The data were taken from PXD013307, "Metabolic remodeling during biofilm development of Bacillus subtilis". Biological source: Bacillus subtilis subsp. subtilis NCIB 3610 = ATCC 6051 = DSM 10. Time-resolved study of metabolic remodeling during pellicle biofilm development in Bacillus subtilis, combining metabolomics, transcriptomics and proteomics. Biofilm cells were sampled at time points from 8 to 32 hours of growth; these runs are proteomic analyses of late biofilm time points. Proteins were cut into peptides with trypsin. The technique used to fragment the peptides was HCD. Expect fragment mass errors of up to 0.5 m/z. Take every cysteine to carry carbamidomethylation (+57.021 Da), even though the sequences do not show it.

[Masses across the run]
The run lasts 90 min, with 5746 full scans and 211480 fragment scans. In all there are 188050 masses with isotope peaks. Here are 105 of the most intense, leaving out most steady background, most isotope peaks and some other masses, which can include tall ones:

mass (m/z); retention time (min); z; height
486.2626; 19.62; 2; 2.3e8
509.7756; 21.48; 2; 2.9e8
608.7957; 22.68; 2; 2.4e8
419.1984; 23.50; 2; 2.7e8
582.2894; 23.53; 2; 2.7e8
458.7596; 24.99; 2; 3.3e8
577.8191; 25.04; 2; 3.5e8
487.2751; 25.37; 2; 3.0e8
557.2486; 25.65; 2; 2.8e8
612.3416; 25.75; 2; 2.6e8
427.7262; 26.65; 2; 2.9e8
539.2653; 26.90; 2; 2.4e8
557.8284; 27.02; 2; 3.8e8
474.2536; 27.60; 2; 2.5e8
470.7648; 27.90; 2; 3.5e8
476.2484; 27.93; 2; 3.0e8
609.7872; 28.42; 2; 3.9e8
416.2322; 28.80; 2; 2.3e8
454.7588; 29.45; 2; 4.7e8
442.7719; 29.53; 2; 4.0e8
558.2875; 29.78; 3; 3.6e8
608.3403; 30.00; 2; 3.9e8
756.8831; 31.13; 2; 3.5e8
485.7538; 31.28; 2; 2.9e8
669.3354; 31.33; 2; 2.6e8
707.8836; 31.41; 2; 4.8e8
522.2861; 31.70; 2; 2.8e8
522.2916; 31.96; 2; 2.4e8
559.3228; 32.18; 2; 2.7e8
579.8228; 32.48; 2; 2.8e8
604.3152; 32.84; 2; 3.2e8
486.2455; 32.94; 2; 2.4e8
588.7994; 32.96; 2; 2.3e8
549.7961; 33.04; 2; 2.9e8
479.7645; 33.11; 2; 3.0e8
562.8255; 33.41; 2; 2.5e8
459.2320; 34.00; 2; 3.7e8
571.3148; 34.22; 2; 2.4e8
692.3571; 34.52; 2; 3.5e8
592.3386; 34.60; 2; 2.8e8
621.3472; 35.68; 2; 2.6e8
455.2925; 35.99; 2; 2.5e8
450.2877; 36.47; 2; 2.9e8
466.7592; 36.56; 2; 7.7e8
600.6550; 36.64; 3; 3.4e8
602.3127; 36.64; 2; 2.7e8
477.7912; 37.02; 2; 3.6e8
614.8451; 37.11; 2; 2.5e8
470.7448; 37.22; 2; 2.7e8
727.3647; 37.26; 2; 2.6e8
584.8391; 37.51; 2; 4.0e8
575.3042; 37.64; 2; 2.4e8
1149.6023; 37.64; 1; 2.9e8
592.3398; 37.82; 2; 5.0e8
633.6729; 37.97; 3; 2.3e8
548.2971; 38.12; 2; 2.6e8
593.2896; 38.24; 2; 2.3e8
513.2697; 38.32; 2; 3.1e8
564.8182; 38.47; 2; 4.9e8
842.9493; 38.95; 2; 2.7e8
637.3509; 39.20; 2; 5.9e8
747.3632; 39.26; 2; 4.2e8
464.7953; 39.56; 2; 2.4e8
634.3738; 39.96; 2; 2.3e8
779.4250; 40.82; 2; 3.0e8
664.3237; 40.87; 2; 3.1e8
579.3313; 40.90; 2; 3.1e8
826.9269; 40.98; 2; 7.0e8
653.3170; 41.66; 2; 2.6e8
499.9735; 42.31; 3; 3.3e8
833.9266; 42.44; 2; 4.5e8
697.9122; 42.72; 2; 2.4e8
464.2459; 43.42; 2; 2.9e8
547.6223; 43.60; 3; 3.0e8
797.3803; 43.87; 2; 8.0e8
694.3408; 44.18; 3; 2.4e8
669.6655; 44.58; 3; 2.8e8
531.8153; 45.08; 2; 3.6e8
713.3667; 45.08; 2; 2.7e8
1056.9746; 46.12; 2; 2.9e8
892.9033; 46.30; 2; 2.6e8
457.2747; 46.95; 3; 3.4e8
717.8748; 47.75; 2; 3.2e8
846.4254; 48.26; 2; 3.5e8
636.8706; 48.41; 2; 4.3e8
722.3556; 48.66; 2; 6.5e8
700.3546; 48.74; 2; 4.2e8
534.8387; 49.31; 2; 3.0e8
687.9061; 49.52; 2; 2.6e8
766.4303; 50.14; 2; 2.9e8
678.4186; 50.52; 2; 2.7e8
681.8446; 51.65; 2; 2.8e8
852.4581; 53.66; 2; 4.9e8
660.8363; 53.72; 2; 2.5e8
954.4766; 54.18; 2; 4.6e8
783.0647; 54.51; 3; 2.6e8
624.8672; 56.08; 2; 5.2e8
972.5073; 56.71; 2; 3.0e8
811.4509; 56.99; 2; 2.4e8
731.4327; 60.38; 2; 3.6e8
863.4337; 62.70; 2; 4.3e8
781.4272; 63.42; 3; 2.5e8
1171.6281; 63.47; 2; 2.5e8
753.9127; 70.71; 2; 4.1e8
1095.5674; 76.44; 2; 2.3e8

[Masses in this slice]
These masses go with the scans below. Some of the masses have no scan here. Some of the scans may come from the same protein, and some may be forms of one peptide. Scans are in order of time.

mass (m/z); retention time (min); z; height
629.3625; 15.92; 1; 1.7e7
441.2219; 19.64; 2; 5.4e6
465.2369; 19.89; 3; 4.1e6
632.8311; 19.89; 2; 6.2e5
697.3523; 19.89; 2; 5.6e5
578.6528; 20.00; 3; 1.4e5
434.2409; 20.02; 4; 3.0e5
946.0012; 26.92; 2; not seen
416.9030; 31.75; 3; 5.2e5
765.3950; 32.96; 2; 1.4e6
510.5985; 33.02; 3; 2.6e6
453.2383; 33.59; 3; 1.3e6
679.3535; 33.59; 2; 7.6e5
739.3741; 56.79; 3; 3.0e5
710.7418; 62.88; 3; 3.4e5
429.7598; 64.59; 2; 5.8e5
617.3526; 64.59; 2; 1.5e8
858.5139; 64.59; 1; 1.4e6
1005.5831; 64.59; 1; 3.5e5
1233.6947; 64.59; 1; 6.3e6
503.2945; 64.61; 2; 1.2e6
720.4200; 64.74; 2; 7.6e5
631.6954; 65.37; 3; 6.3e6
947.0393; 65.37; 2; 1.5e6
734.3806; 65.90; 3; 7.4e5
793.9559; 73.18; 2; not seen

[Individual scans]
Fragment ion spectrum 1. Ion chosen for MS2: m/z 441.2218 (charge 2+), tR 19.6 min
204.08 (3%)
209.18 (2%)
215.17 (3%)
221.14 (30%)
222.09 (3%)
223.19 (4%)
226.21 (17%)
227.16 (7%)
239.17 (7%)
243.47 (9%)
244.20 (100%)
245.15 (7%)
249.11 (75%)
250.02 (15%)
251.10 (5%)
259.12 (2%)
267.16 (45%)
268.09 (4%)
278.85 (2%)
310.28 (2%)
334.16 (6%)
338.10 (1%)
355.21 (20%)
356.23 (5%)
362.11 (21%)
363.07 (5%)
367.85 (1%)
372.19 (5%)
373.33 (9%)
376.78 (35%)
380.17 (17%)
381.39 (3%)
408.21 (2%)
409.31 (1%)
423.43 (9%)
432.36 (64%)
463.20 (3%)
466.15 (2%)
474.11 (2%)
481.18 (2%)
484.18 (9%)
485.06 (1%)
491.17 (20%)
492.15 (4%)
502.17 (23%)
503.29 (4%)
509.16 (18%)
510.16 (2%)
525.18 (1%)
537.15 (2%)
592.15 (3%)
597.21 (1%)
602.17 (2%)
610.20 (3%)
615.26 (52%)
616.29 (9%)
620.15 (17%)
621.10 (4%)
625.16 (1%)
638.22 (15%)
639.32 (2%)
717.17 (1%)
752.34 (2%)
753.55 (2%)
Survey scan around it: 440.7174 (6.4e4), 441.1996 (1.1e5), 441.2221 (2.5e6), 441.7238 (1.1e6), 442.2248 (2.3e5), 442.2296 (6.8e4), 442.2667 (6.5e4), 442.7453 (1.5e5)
Peak annotations: 244.20 y2 +PK; 373.33 y3 +E; 502.17 y4 +E; 615.26 y5 +I; 376.78 y6^2 +H; 267.16 b2 +EH; 380.17 b3 +I; 509.16 b4 +E; 638.22 b5 +E; 226.21 y2-H2O; 355.21 y3-H2O; 484.18 y4-H2O; 249.11 b2-H2O; 362.11 b3-H2O; 491.17 b4-H2O; 620.15 b5-H2O; 239.17 a2; 481.18 a4; 610.20 a5; 432.36 prec-H2O^2; 363.07 b3-H2O 13C; 485.06 y4-H2O 13C; 492.15 b4-H2O 13C; 503.29 y4 13C; 510.16 b4 13C; 616.29 y5 13C; 621.10 b5-H2O 13C; 639.32 b5 13C
Sequence: EHIEEPK
Posterior probability: 99%

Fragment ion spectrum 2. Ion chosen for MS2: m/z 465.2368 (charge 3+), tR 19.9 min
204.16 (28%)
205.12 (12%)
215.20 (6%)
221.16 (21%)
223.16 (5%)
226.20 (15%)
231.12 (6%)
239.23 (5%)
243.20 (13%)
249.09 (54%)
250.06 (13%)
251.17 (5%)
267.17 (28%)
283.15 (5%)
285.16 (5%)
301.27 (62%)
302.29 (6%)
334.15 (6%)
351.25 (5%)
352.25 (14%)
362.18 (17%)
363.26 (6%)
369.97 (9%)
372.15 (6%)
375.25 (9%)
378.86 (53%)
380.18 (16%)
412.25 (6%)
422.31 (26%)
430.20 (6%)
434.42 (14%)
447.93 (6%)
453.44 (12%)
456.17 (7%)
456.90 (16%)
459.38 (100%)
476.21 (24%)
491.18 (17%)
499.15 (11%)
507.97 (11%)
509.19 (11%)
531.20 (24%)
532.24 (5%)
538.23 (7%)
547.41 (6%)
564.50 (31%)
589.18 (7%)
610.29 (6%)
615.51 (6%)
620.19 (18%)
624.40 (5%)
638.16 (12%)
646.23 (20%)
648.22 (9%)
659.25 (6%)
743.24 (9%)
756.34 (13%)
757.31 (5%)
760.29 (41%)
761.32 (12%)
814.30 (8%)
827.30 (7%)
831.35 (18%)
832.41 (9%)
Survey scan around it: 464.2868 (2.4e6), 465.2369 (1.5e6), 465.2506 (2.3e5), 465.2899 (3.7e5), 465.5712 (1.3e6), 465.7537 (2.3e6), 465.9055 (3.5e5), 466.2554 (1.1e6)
Against scan 1, this peptide measures about 512.26 Da heavier. Recurring here: scan 1's b2, b3, b4 and b5. Shifted by that mass: scan 1's y2 to 756.34 (y7 here).
Peak annotations: 204.16 y2 +GK; 301.27 y3 +P; 430.20 y4 +E; 531.20 y5 +T; 659.25 y6 +K; 756.34 y7 +P; 378.86 y7^2; 507.97 y9^2 +EE; 564.50 y10^2 +I; 267.17 b2 +EH; 380.18 b3 +I; 509.19 b4 +E; 638.16 b5 +E; 547.41 b9^2; 412.25 y4-H2O; 249.09 b2-H2O; 362.18 b3-H2O; 491.18 b4-H2O; 620.19 b5-H2O; 239.23 a2; 352.25 a3; 459.38 prec-H2O^3; 363.26 b3-H2O 13C; 532.24 y5 13C; 757.31 y7 13C
Sequence: EHIEEPKTEPGK
Posterior probability: 99%

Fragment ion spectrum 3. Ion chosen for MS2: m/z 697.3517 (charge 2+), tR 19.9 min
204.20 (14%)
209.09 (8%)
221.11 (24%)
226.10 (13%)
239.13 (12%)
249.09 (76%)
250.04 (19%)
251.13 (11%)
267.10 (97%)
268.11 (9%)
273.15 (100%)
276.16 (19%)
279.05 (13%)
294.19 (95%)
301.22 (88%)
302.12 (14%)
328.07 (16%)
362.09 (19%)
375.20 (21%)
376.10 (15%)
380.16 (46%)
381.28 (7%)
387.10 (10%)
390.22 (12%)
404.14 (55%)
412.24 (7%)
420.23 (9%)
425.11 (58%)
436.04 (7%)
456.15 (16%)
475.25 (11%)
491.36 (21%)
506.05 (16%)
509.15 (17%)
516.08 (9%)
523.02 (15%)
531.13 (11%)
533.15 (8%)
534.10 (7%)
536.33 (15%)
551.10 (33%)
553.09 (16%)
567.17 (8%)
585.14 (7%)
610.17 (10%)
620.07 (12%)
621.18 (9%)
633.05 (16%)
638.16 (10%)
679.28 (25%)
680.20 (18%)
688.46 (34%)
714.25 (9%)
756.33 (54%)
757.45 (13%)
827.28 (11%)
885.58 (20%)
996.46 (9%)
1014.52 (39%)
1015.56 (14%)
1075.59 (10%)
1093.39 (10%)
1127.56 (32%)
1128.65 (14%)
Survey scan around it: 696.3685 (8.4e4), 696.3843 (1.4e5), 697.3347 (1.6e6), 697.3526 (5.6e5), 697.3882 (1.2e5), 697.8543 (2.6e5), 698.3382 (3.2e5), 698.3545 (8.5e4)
Same neutral mass as scan 2, in a different charge state and at about the same time. The peaks in common include that scan's b2, b3, b4, b5, y2, y3, y5 and y7.
Peak annotations: 204.20 y2 +GK; 301.22 y3 +P; 531.13 y5 +TE; 756.33 y7 +PK; 885.58 y8 +E; 1014.52 y9 +E; 1127.56 y10 +I; 633.05 y11^2 +H; 267.10 b2 +EH; 380.16 b3 +I; 509.15 b4 +E; 638.16 b5 +E; 1093.39 b9; 412.24 y4-H2O; 996.46 y9-H2O; 249.09 b2-H2O; 362.09 b3-H2O; 239.13 a2; 610.17 a5; 688.46 prec-H2O^2; 381.28 b3 13C; 757.45 y7 13C; 1015.56 y9 13C; 1128.65 y10 13C
Sequence: EHIEEPKTEPGK
Posterior probability: 99%

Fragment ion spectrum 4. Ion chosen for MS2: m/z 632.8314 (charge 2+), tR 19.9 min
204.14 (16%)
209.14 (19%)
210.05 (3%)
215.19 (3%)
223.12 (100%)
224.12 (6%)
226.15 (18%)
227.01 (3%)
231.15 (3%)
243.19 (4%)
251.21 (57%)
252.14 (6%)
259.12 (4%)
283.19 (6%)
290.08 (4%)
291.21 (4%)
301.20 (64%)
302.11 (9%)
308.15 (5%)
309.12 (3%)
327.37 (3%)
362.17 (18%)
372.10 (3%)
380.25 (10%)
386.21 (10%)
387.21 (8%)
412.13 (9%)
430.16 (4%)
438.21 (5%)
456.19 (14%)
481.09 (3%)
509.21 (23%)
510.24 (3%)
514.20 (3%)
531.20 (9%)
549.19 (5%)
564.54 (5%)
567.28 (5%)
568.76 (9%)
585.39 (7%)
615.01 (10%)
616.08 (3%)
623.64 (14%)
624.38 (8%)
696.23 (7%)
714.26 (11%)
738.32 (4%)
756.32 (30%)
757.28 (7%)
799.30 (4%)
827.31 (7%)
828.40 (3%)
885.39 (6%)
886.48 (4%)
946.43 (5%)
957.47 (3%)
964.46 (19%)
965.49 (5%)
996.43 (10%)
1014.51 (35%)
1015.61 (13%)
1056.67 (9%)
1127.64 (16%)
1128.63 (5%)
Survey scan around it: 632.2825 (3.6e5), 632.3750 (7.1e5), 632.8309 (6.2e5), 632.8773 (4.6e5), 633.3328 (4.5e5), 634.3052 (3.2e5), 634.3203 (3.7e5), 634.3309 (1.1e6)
Relative to scan 2, the neutral mass is about 129.04 Da lighter. The two peak together, so the shorter may have broken off the longer in the ion source. Recurring here: that scan's y2, y3, y4, y5 and y7. Moved by the same mass: that scan's b3 to 251.21 (b2 here), b4 to 380.25 (b3 here), b5 to 509.21 (b4 here).
Peak annotations: 204.14 y2 +GK; 301.20 y3 +P; 430.16 y4 +E; 531.20 y5 +T; 756.32 y7 +PK; 885.39 y8 +E; 1014.51 y9 +E; 1127.64 y10 +I; 251.21 b2 +HI; 380.25 b3 +E; 509.21 b4 +E; 964.46 b8; 283.19 y3-H2O; 412.13 y4-H2O; 514.20 y5-NH3; 738.32 y7-H2O; 996.43 y9-H2O; 362.17 b3-H2O; 946.43 b8-H2O; 223.12 a2; 623.64 prec-H2O^2; 510.24 b4 13C; 757.28 y7 13C; 886.48 y8 13C; 965.49 b8 13C; 1015.61 y9 13C; 1128.63 y10 13C
Sequence: HIEEPKTEPGK
Posterior probability: 99%

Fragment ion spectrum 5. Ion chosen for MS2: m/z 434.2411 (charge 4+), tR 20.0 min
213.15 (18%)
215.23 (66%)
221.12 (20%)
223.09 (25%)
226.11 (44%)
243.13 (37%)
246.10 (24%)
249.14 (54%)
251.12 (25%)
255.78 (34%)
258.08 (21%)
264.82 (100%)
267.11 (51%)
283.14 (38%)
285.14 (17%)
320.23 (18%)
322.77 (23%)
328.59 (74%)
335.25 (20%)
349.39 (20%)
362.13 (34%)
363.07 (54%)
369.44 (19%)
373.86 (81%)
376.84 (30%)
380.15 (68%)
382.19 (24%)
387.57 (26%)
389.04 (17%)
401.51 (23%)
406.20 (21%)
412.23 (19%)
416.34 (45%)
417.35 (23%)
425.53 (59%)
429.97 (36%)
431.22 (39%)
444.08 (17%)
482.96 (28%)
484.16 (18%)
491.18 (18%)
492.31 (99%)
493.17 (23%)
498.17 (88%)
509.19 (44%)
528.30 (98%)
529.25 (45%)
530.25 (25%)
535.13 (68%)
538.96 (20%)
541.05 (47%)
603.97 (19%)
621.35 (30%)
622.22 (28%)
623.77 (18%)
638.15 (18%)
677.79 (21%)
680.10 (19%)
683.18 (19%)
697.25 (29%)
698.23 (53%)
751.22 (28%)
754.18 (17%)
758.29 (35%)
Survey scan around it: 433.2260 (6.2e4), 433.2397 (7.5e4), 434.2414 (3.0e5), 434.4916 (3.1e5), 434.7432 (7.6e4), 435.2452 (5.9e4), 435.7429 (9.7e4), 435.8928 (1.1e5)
Peak annotations: 246.10 y2 +VK; 431.22 y4 +GK; 528.30 y5 +P; 492.31 y9^2; 621.35 y11^2 +EE; 677.79 y12^2 +I; 498.17 y13^3 +H; 243.13 b2 +IE; 380.15 b3 +H; 751.22 b6 +IEE; 603.97 b10^2; 362.13 b3-H2O; 429.97 prec-H2O^4; 529.25 y5 13C
Sequence: IEHIEEPKTEPGKVK
Posterior probability: 99%

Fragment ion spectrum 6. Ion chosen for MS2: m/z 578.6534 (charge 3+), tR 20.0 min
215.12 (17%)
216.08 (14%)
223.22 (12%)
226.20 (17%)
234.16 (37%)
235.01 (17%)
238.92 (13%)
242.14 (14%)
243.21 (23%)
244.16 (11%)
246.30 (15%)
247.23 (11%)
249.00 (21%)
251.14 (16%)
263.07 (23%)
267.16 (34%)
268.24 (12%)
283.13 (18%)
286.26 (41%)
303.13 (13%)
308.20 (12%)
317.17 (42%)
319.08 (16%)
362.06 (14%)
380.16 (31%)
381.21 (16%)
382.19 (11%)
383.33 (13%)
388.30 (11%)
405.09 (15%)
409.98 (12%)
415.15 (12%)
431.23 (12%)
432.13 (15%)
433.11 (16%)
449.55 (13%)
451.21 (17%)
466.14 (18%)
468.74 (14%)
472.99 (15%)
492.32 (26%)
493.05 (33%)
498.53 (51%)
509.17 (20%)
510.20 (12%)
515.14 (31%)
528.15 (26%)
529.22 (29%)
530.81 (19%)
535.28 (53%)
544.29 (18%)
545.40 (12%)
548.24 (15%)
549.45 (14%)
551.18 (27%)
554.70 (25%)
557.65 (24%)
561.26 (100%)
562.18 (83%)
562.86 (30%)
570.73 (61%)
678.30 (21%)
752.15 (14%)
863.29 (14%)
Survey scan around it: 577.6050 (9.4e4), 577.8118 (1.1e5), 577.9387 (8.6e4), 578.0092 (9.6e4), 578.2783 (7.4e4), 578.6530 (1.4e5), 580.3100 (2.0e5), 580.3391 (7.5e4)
Same neutral mass as scan 5, in a different charge state and at about the same time. Recurring here: scan 5's y4, y5 and y9^2.
Peak annotations: 431.23 y4; 528.15 y5 +P; 492.32 y9^2; 493.05 b4; 362.06 b3-H2O; 215.12 a2; 380.16 b3 or y7^2
Sequence: IEHIEEPKTEPGKVK
Posterior probability: 90%

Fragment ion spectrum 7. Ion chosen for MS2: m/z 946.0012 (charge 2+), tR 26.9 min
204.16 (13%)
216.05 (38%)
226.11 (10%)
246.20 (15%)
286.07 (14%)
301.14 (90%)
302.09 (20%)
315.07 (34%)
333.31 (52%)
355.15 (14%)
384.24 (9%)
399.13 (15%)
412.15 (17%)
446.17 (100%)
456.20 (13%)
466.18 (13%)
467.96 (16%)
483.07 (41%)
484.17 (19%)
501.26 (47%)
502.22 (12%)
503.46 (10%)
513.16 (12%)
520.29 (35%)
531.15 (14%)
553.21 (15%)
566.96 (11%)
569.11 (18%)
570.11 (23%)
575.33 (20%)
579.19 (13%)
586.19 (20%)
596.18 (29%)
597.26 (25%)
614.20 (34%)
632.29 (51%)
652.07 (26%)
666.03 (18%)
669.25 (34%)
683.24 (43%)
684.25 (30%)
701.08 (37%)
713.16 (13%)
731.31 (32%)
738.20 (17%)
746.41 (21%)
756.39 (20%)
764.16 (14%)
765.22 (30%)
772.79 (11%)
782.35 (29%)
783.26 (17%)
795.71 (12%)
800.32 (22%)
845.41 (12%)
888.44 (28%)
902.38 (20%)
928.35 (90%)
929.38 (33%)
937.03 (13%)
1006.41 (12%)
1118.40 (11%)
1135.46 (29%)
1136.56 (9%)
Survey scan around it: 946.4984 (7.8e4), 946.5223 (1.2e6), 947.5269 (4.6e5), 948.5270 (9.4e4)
Relative to scan 3, this peptide measures about 497.30 Da heavier. Recurring here: scan 3's y2, y3, y5 and y7. Shifted by that mass: that scan's b4 to 1006.41 (b8 here), b5 to 1135.46 (b9 here).
Peak annotations: 204.16 y2 +GK; 301.14 y3 +P; 531.15 y5 +TE; 756.39 y7 +PK; 888.44 y15^2; 1006.41 b8; 1135.46 b9 +E; 731.31 b12^2 +PKT; 412.15 y4-H2O; 746.41 b6-H2O; 937.03 prec-H2O^2; 1136.56 b9 13C
Sequence: DIRIEHIEEPKTEPGK
Posterior probability: 98%

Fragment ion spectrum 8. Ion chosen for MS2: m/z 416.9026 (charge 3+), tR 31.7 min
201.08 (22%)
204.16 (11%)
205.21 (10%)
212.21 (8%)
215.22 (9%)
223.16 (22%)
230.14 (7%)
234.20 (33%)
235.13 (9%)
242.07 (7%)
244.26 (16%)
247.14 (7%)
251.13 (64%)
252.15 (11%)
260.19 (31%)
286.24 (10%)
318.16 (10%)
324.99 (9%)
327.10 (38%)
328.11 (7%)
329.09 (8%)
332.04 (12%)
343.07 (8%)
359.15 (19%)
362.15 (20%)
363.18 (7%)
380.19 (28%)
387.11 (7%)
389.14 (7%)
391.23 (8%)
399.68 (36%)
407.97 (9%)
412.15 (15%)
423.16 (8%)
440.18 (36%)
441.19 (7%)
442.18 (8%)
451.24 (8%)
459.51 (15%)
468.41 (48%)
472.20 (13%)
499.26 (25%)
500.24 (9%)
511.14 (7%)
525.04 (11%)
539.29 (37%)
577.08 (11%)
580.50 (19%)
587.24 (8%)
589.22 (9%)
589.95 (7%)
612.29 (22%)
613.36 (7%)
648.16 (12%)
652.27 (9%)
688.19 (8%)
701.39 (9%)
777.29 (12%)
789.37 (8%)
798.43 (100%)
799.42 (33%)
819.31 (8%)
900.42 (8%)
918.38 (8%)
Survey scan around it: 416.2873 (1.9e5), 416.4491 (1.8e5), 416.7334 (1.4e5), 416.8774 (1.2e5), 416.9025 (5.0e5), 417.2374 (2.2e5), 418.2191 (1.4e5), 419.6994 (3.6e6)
Peak annotations: 260.19 y2 +IK; 359.15 y3 +V; 472.20 y4 +I; 587.24 y5 +D; 701.39 y6 +N; 798.43 y7 +P; 399.68 y7^2; 468.41 y8^2 +H; 525.04 y9^2 +I; 589.22 y10^2 +E; 201.08 b2 +AE; 451.24 b4 +IH; 777.29 b7 +PND; 389.14 b7^2; 242.07 y2-H2O; 380.19 b7-H2O^2; 423.16 a4; 799.42 y7 13C
Sequence: AEIHPNDIVIK
Posterior probability: 99%

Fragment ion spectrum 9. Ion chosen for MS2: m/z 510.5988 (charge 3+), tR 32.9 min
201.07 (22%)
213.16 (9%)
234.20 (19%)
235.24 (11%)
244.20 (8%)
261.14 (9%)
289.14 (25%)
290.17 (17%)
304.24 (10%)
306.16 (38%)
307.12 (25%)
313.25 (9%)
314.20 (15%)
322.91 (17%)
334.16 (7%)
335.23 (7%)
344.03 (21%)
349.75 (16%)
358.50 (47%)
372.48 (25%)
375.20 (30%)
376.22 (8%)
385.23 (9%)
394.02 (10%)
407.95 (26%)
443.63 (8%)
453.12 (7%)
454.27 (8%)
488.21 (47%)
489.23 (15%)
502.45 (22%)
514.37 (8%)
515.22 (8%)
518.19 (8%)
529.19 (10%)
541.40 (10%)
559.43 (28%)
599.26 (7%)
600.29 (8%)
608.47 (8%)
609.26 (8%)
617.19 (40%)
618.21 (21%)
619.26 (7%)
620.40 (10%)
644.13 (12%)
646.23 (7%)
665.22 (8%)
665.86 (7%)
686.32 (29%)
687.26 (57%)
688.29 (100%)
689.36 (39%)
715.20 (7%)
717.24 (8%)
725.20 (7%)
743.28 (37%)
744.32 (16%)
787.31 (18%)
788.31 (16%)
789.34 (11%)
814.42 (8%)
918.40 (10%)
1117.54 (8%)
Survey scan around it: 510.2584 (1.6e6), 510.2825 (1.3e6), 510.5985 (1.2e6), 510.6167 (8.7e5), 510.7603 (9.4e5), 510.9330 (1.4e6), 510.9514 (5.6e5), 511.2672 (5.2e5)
Peak annotations: 304.24 y2 +ER; 375.20 y3 +A; 488.21 y4 +I; 617.19 y5 +E; 688.29 y6 +A; 787.31 y7 +V; 394.02 y7^2; 443.63 y8^2 +V; 313.25 b3 +PSK; 529.19 b5 +TD; 644.13 b6 +D; 743.28 b7 +V; 599.26 y5-H2O; 725.20 b7-H2O; 600.29 y11-H2O^2 or y5-NH3; 376.22 y3 13C; 489.23 y4 13C; 618.21 y5 13C; 689.36 y6 13C; 744.32 b7 13C
Sequence: PSKTDDVVAEIAER
Posterior probability: 99%

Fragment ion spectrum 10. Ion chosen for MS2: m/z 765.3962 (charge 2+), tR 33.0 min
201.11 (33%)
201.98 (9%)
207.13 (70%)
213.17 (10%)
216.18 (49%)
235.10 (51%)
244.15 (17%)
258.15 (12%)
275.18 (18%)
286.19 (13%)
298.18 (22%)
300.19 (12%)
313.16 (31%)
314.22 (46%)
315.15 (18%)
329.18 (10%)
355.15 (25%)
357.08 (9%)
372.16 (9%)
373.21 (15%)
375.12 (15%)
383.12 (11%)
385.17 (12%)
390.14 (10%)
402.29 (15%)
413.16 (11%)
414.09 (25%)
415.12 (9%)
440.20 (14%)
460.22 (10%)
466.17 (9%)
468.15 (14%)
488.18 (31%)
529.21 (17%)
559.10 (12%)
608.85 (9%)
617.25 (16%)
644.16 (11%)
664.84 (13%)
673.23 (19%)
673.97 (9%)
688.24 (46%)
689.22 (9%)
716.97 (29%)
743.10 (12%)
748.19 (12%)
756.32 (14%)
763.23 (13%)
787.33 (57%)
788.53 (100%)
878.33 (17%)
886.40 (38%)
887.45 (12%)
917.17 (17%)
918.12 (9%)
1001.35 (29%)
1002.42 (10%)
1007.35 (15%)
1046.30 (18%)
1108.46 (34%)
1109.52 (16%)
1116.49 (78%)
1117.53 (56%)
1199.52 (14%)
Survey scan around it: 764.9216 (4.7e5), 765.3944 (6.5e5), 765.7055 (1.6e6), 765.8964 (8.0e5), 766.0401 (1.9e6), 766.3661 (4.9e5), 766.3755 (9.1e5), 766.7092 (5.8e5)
Same neutral mass as scan 9, at another charge and at about the same time. The peaks in common include that scan's b3, b5, b6, y3, y4, y5, y6 and y7.
Peak annotations: 375.12 y3 +AER; 488.18 y4 +I; 617.25 y5 +E; 688.24 y6 +A; 787.33 y7 +V; 886.40 y8 +V; 1001.35 y9 +D; 1116.49 y10 +D; 673.23 y12^2 +KT; 716.97 y13^2 +S; 313.16 b3 +PSK; 414.09 b4 +T; 529.21 b5 +D; 644.16 b6 +D; 357.08 y3-H2O; 1199.52 y11-H2O; 756.32 prec-H2O^2; 415.12 b4 13C; 689.22 y6 13C; 887.45 y8 13C; 1002.42 y9 13C; 1117.53 y10 13C
Sequence: PSKTDDVVAEIAER
Posterior probability: 99%

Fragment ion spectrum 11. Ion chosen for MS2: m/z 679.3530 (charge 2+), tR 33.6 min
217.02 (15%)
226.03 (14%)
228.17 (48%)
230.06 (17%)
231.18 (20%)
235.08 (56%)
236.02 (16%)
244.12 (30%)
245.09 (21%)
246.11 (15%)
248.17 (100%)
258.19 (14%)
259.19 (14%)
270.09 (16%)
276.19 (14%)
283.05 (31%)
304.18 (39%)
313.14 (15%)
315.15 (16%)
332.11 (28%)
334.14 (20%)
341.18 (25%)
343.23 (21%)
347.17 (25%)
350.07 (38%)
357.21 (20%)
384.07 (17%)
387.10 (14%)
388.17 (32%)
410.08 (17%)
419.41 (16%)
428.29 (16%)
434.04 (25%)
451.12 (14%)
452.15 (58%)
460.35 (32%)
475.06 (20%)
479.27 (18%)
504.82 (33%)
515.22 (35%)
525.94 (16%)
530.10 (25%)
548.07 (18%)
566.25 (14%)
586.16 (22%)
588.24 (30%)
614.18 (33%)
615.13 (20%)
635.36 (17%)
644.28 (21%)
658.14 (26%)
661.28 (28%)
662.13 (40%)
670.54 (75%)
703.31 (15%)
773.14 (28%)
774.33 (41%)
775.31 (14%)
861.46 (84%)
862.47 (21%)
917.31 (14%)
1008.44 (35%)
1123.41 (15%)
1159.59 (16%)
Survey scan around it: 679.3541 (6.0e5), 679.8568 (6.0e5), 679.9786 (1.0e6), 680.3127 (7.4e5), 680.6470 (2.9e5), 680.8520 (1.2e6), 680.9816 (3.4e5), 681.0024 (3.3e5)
Peak annotations: 248.17 y2 +TK; 347.17 y3 +V; 460.35 y4 +L; 588.24 y5 +K; 703.31 y6 +D; 774.33 y7 +A; 388.17 y7^2; 861.46 y8 +S; 1008.44 y9 +F; 504.82 y9^2; 350.07 b3 +EGY; 230.06 y2-H2O; 332.11 b3-H2O; 479.27 b4-H2O; 566.25 b5-H2O; 670.54 prec-H2O^2; 775.31 y7 13C; 862.47 y8 13C
Sequence: EGYFSADKLVTK
Posterior probability: 99%

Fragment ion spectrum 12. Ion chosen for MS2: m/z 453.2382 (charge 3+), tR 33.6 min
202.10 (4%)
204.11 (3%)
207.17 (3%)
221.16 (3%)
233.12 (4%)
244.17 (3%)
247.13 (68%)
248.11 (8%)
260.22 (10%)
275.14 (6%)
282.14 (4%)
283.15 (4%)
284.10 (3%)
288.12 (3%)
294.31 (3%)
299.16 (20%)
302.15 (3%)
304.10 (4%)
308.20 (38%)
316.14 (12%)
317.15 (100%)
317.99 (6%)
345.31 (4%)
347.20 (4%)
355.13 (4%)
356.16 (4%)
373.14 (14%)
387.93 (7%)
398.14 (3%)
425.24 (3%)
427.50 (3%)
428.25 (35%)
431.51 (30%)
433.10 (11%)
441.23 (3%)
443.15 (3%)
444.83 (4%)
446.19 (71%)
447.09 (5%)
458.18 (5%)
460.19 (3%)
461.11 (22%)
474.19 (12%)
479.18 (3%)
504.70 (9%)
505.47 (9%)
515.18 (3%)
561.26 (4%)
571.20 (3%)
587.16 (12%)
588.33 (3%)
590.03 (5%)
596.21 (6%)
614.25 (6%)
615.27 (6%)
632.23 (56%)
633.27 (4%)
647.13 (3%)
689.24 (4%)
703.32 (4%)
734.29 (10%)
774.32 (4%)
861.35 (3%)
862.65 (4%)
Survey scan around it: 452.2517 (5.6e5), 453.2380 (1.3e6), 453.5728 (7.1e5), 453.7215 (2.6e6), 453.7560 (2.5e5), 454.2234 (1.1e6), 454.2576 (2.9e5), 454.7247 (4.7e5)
Same neutral mass as scan 11, at another charge and at about the same time. The peaks in common include scan 11's y3, y4, y6, y7^2 and y9^2.
Peak annotations: 347.20 y3 +VTK; 460.19 y4 +L; 703.32 y6 +DK; 387.93 y7^2 +A; 431.51 y8^2 +S; 504.70 y9^2 +F
Sequence: EGYFSADKLVTK
Posterior probability: 90%

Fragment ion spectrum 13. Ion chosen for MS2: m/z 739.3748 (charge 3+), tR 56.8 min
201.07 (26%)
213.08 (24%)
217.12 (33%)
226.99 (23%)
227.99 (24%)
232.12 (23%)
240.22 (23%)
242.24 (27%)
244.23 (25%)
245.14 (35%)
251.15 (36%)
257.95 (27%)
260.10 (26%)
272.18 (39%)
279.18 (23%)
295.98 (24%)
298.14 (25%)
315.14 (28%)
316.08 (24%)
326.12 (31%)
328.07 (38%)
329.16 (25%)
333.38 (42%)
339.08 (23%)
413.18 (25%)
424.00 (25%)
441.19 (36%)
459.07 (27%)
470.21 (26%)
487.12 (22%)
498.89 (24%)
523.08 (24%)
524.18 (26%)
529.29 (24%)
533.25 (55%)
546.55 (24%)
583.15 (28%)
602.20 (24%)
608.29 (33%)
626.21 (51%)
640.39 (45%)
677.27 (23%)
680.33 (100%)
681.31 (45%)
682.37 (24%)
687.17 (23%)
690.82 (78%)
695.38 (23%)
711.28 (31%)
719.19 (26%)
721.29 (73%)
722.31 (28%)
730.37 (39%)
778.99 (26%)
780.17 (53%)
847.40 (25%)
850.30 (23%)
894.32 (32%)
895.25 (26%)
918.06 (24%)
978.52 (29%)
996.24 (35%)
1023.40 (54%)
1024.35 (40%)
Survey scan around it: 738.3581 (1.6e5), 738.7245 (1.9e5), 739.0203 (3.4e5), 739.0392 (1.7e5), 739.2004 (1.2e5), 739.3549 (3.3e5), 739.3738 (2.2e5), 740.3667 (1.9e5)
Peak annotations: none
Sequence: unidentified

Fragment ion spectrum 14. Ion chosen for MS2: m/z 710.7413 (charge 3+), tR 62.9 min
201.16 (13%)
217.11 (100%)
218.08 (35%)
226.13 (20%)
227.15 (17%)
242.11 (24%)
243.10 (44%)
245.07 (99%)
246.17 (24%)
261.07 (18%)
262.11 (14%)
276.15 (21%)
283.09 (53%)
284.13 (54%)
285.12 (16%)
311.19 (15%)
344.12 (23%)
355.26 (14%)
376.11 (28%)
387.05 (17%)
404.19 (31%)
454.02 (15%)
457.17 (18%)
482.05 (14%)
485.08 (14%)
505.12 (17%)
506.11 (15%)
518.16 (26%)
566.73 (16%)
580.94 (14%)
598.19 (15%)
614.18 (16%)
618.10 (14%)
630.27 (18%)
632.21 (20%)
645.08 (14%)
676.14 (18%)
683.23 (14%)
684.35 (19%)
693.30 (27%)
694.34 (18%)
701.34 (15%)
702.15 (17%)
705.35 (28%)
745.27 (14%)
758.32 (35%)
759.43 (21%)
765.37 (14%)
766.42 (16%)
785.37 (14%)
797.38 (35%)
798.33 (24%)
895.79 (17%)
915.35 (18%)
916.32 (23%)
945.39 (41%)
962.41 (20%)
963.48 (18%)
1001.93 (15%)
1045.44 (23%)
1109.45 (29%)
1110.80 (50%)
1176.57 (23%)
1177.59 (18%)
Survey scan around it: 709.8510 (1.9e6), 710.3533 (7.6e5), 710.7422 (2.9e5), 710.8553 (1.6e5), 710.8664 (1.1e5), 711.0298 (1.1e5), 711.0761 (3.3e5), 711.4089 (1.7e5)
Peak annotations: 276.15 y2 +EK; 404.19 y3 +K; 630.27 y5 +LI; 701.34 y6 +A; 758.32 y7 +G; 482.05 y9^2 +GF; 945.39 y17^2; 242.11 b2 +KI; 684.35 b6; 797.38 b7 +L; 759.43 y7 13C
Sequence: KIVLDDLIEEGFGALIKEK
Posterior probability: 99%

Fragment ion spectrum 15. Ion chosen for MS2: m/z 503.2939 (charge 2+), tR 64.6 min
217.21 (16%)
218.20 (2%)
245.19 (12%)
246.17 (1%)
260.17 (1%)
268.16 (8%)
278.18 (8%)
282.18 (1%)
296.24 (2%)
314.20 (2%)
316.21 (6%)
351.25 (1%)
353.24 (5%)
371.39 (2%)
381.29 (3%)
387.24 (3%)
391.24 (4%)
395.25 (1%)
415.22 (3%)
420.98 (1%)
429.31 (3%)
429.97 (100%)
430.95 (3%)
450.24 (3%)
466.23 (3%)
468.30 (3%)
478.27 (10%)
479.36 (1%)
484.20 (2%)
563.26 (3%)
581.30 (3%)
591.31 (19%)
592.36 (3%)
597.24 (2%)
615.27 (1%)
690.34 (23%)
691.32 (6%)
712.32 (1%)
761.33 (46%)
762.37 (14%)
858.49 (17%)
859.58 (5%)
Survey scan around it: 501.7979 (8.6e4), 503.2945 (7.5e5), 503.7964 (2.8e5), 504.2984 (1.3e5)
Peak annotations: 278.18 y2 +MK; 391.24 y3 +L; 478.27 y4 +S; 591.31 y5 +L; 296.24 y5^2; 690.34 y6 +V; 761.33 y7 +A; 381.29 y7^2; 858.49 y8 +P; 429.97 y8^2; 245.19 b2 +FP; 316.21 b3 +A; 415.22 b4 +V; 260.17 y2-H2O; 217.21 a2; 387.24 a4; 479.36 y4 13C; 592.36 y5 13C; 691.32 y6 13C; 762.37 y7 13C
Sequence: FPAVLSLMK
Posterior probability: 99%

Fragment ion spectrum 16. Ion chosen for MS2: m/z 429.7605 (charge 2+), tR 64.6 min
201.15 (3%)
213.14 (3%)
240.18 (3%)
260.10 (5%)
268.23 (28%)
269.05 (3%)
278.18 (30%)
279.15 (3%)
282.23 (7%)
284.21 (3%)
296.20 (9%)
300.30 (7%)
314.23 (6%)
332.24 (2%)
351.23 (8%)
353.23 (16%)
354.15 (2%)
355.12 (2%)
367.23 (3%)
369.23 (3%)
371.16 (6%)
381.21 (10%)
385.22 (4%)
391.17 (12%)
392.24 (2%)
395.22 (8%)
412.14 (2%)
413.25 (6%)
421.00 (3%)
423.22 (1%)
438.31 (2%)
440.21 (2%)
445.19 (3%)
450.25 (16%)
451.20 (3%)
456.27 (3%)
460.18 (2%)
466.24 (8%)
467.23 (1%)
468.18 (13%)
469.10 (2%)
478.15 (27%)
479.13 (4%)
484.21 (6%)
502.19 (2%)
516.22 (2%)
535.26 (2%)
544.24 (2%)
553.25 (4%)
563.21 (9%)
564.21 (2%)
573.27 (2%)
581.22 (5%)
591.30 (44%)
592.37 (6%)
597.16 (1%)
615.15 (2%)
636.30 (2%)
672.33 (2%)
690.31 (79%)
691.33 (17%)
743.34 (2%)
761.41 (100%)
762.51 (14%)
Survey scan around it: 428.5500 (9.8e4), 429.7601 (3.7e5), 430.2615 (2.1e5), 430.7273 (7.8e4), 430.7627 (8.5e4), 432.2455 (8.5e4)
Against scan 15, the neutral mass is about 147.07 Da lighter. The two peak together, so the shorter may have broken off the longer in the ion source. Recurring here: that scan's y2, y3, y4, y5, y5^2, y6 and y7. Moved by the same mass: that scan's b4 to 268.23 (b3 here).
Peak annotations: 278.18 y2 +MK; 391.17 y3 +L; 478.15 y4 +S; 591.30 y5 +L; 296.20 y5^2; 690.31 y6 +V; 761.41 y7 +A; 268.23 b3 +PAV; 381.21 b4 +L; 468.18 b5 +S; 581.22 b6 +L; 260.10 y2-H2O; 573.27 y5-H2O; 450.25 b5-H2O; 563.21 b6-H2O; 240.18 a3; 353.23 a4; 392.24 y3 13C; 451.20 b5-H2O 13C; 469.10 b5 13C; 479.13 y4 13C; 564.21 b6-H2O 13C; 592.37 y5 13C; 691.33 y6 13C; 762.51 y7 13C
Sequence: PAVLSLMK
Posterior probability: 99%

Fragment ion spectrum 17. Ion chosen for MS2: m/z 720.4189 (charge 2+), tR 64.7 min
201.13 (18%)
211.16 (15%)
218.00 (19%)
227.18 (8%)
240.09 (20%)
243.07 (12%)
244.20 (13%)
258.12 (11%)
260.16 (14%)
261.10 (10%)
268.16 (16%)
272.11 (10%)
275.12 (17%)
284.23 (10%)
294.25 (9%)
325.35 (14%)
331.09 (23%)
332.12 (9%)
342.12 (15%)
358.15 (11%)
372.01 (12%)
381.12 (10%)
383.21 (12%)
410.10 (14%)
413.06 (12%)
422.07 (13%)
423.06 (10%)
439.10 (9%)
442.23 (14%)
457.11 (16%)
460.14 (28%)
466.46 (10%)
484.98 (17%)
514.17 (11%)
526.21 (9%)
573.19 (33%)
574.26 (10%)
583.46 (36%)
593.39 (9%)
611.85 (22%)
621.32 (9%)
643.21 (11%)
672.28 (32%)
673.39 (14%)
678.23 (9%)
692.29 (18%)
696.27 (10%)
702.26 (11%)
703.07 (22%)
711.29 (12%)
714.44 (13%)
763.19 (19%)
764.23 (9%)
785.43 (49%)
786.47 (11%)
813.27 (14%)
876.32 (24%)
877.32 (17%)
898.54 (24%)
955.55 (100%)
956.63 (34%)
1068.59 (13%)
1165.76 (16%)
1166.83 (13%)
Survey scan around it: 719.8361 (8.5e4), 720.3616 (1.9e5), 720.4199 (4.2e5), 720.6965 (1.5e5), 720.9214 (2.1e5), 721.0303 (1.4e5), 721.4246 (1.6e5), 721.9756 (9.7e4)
Peak annotations: 260.16 y2 +LK; 331.09 y3 +A; 460.14 y4 +E; 573.19 y5 +I; 672.28 y6 +V; 785.43 y7 +L; 898.54 y8 +L; 955.55 y9 +G; 1068.59 y10 +I; 1165.76 y11 +P; 583.46 y11^2; 611.85 y12^2 +G; 218.00 b2 +GC; 275.12 b3 +G; 372.01 b4 +P; 484.98 b5 +I; 243.07 y2-NH3; 442.23 y4-H2O; 457.11 a5; 514.17 a6; 711.29 prec-H2O^2; 574.26 y5 13C; 673.39 y6 13C; 786.47 y7 13C; 956.63 y9 13C; 1166.83 y11 13C
Sequence: GCGPIGLLVIEALK
Posterior probability: 99%

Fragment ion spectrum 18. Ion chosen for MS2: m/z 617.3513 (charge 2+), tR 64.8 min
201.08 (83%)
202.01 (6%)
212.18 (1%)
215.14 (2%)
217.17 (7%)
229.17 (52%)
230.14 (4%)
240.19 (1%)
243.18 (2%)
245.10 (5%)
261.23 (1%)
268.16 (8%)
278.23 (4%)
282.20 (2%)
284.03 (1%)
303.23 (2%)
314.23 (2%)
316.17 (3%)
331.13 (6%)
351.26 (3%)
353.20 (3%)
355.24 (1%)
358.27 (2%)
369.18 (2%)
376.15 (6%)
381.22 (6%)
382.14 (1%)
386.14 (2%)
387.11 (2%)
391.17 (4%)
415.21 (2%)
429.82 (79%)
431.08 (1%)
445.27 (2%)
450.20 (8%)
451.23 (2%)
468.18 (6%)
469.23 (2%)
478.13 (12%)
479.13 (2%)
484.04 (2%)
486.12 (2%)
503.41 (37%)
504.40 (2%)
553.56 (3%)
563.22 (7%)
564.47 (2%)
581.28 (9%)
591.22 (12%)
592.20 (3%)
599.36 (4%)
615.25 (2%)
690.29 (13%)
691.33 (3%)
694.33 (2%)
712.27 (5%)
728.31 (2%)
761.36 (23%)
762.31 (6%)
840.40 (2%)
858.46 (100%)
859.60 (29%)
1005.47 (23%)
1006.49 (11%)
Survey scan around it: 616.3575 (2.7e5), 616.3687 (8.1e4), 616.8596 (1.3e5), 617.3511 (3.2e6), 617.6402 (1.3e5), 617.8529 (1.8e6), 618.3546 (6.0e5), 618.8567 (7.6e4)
Relative to scan 15, this peptide measures about 228.11 Da heavier. The two peak together, so the shorter may have broken off the longer in the ion source. Shared peaks include scan 15's y3, y4, y5, y6, y7, y7^2, y8 and y8^2.
Peak annotations: 391.17 y3 +LMK; 478.13 y4 +S; 591.22 y5 +L; 690.29 y6 +V; 761.36 y7 +A; 381.22 y7^2; 858.46 y8 +P; 429.82 y8^2; 1005.47 y9 +F; 503.41 y9^2; 229.17 b2 +DI; 376.15 b3 +F; 201.08 a2; 445.27 a4; 728.31 a7; 479.13 y4 13C; 592.20 y5 13C; 691.33 y6 13C; 762.31 y7 13C; 859.60 y8 13C; 1006.49 y9 13C
Sequence: DIFPAVLSLMK
Posterior probability: 99%

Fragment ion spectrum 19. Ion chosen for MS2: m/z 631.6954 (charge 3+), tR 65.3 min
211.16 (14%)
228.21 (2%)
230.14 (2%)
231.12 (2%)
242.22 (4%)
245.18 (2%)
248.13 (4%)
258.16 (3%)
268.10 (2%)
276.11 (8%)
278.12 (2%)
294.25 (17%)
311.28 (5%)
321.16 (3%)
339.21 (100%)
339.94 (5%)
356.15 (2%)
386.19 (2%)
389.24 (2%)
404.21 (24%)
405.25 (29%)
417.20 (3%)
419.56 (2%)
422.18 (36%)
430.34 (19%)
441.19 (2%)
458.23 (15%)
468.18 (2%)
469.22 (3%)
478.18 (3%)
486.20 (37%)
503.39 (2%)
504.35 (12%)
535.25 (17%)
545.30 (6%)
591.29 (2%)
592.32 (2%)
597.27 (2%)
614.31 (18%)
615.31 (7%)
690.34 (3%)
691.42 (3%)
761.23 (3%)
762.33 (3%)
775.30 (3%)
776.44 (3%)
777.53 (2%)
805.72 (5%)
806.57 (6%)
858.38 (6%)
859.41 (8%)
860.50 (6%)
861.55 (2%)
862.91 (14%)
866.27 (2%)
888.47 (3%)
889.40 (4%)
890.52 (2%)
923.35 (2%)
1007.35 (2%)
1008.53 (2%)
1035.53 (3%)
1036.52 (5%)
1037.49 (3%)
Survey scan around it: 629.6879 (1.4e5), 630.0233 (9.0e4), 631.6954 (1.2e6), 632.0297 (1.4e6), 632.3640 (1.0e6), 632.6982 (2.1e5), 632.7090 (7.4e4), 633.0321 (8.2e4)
Relative to scan 18, this peptide measures about 659.38 Da heavier. Recurring here: scan 18's y4, y5, y6 and y8. Moved by the same mass: scan 18's b2 to 888.47 (b8 here), b3 to 1035.53 (b9 here).
Peak annotations: 278.12 y2 +MK; 478.18 y4 +SL; 591.29 y5 +L; 690.34 y6 +V; 858.38 y8 +PA; 805.72 y14^2; 504.35 b5; 775.30 b7 +RD; 888.47 b8 +I; 1035.53 b9 +F; 486.20 b5-H2O
Sequence: GIIGYRDIFPAVLSLMK
Posterior probability: 90%

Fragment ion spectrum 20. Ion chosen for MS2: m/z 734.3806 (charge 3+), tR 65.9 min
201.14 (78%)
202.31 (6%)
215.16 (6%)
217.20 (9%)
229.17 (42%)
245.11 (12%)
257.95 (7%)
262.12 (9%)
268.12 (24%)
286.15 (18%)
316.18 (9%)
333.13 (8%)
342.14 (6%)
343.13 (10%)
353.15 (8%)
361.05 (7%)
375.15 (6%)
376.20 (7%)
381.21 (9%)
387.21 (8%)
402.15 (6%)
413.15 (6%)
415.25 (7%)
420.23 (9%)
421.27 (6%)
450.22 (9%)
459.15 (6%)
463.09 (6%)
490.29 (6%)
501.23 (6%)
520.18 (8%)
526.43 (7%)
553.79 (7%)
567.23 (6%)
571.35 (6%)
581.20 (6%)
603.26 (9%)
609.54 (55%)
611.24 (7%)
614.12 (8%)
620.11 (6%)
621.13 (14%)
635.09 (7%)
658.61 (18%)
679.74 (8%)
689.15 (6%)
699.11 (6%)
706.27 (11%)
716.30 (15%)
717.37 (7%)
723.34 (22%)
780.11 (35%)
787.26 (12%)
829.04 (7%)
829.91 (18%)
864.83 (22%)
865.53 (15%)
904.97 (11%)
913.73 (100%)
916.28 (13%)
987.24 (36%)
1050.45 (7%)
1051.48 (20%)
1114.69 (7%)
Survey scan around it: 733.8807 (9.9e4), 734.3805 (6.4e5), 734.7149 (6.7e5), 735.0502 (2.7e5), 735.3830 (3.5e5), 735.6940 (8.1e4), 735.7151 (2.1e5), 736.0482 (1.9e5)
Peak annotations: none
Sequence: unknown

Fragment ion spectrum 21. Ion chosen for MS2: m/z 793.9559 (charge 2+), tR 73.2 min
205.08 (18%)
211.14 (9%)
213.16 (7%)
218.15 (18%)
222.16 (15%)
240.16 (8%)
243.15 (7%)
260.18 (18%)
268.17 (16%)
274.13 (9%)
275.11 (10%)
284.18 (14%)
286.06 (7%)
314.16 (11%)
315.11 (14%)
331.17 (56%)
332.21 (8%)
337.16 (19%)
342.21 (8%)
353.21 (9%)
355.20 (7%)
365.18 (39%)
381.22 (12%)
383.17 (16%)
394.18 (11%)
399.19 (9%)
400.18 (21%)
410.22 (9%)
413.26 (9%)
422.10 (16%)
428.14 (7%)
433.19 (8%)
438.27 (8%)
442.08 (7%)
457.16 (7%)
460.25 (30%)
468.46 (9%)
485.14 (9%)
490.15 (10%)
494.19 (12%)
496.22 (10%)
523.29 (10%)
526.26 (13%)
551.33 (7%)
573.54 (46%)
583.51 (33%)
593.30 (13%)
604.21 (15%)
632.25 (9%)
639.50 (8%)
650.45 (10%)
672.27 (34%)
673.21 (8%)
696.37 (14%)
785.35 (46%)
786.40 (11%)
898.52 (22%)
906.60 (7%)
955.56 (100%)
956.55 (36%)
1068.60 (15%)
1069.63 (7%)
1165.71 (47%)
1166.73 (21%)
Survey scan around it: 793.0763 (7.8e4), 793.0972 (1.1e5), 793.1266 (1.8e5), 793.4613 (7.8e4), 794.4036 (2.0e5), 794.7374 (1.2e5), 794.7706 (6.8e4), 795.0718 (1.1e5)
Relative to scan 17, the neutral mass is about 147.07 Da heavier. Recurring here: scan 17's y3, y4, y6, y8, y9, y10, y11 and y11^2. Moved by the same mass: scan 17's b2 to 365.18 (b3 here), b3 to 422.10 (b4 here), b5 to 632.25 (b6 here).
Peak annotations: 260.18 y2 +LK; 331.17 y3 +A; 460.25 y4 +E; 672.27 y6 +VI; 898.52 y8 +LL; 955.56 y9 +G; 1068.60 y10 +I; 1165.71 y11 +P; 583.51 y11^2; 205.08 b2 +FG; 365.18 b3 +C; 422.10 b4 +G; 632.25 b6 +PI; 243.15 y2-NH3; 314.16 y3-NH3; 442.08 y4-H2O; 337.16 a3; 394.18 a4; 604.21 a6; 673.21 y6 13C; 956.55 y9 13C; 1069.63 y10 13C; 1166.73 y11 13C
Sequence: FGCGPIGLLVIEALK
Posterior probability: 99%

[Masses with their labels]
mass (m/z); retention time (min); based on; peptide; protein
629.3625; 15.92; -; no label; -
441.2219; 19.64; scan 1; EHIEEPK; bdhA
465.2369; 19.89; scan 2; EHIEEPKTEPGK; bdhA
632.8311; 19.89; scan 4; HIEEPKTEPGK; bdhA
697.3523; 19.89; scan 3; EHIEEPKTEPGK; bdhA
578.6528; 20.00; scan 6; IEHIEEPKTEPGKVK; bdhA
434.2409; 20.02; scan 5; IEHIEEPKTEPGKVK; bdhA
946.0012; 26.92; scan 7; DIRIEHIEEPKTEPGK; bdhA
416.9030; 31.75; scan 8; AEIHPNDIVIK; bdhA
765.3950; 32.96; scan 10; PSKTDDVVAEIAER; bdhA
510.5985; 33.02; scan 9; PSKTDDVVAEIAER; bdhA
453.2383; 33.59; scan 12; EGYFSADKLVTK; bdhA
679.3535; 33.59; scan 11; EGYFSADKLVTK; bdhA
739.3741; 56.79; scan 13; no label; -
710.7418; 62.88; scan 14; KIVLDDLIEEGFGALIKEK; bdhA
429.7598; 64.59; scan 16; PAVLSLMK; bdhA
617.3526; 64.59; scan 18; DIFPAVLSLMK; bdhA
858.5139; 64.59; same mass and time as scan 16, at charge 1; PAVLSLMK; bdhA
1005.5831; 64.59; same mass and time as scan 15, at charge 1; FPAVLSLMK; bdhA
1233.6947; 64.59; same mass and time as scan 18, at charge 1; DIFPAVLSLMK; bdhA
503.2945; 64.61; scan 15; FPAVLSLMK; bdhA
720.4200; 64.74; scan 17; GCGPIGLLVIEALK; bdhA
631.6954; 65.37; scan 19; GIIGYRDIFPAVLSLMK; bdhA
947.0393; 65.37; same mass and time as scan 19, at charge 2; GIIGYRDIFPAVLSLMK; bdhA
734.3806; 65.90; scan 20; no label; -
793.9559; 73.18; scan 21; FGCGPIGLLVIEALK; bdhA

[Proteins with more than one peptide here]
- Scans 1, 2, 3, 4, 5, 6, 7, 8, 9, 10, 11, 12, 14, 15, 16, 17, 18, 19 and 21: 15 peptides of (R,R)-butanediol dehydrogenase (bdhA, O34788). These scans cover residues 11-28, 175-189, 219-232, 273-283 and 289-336 of its 346 residues.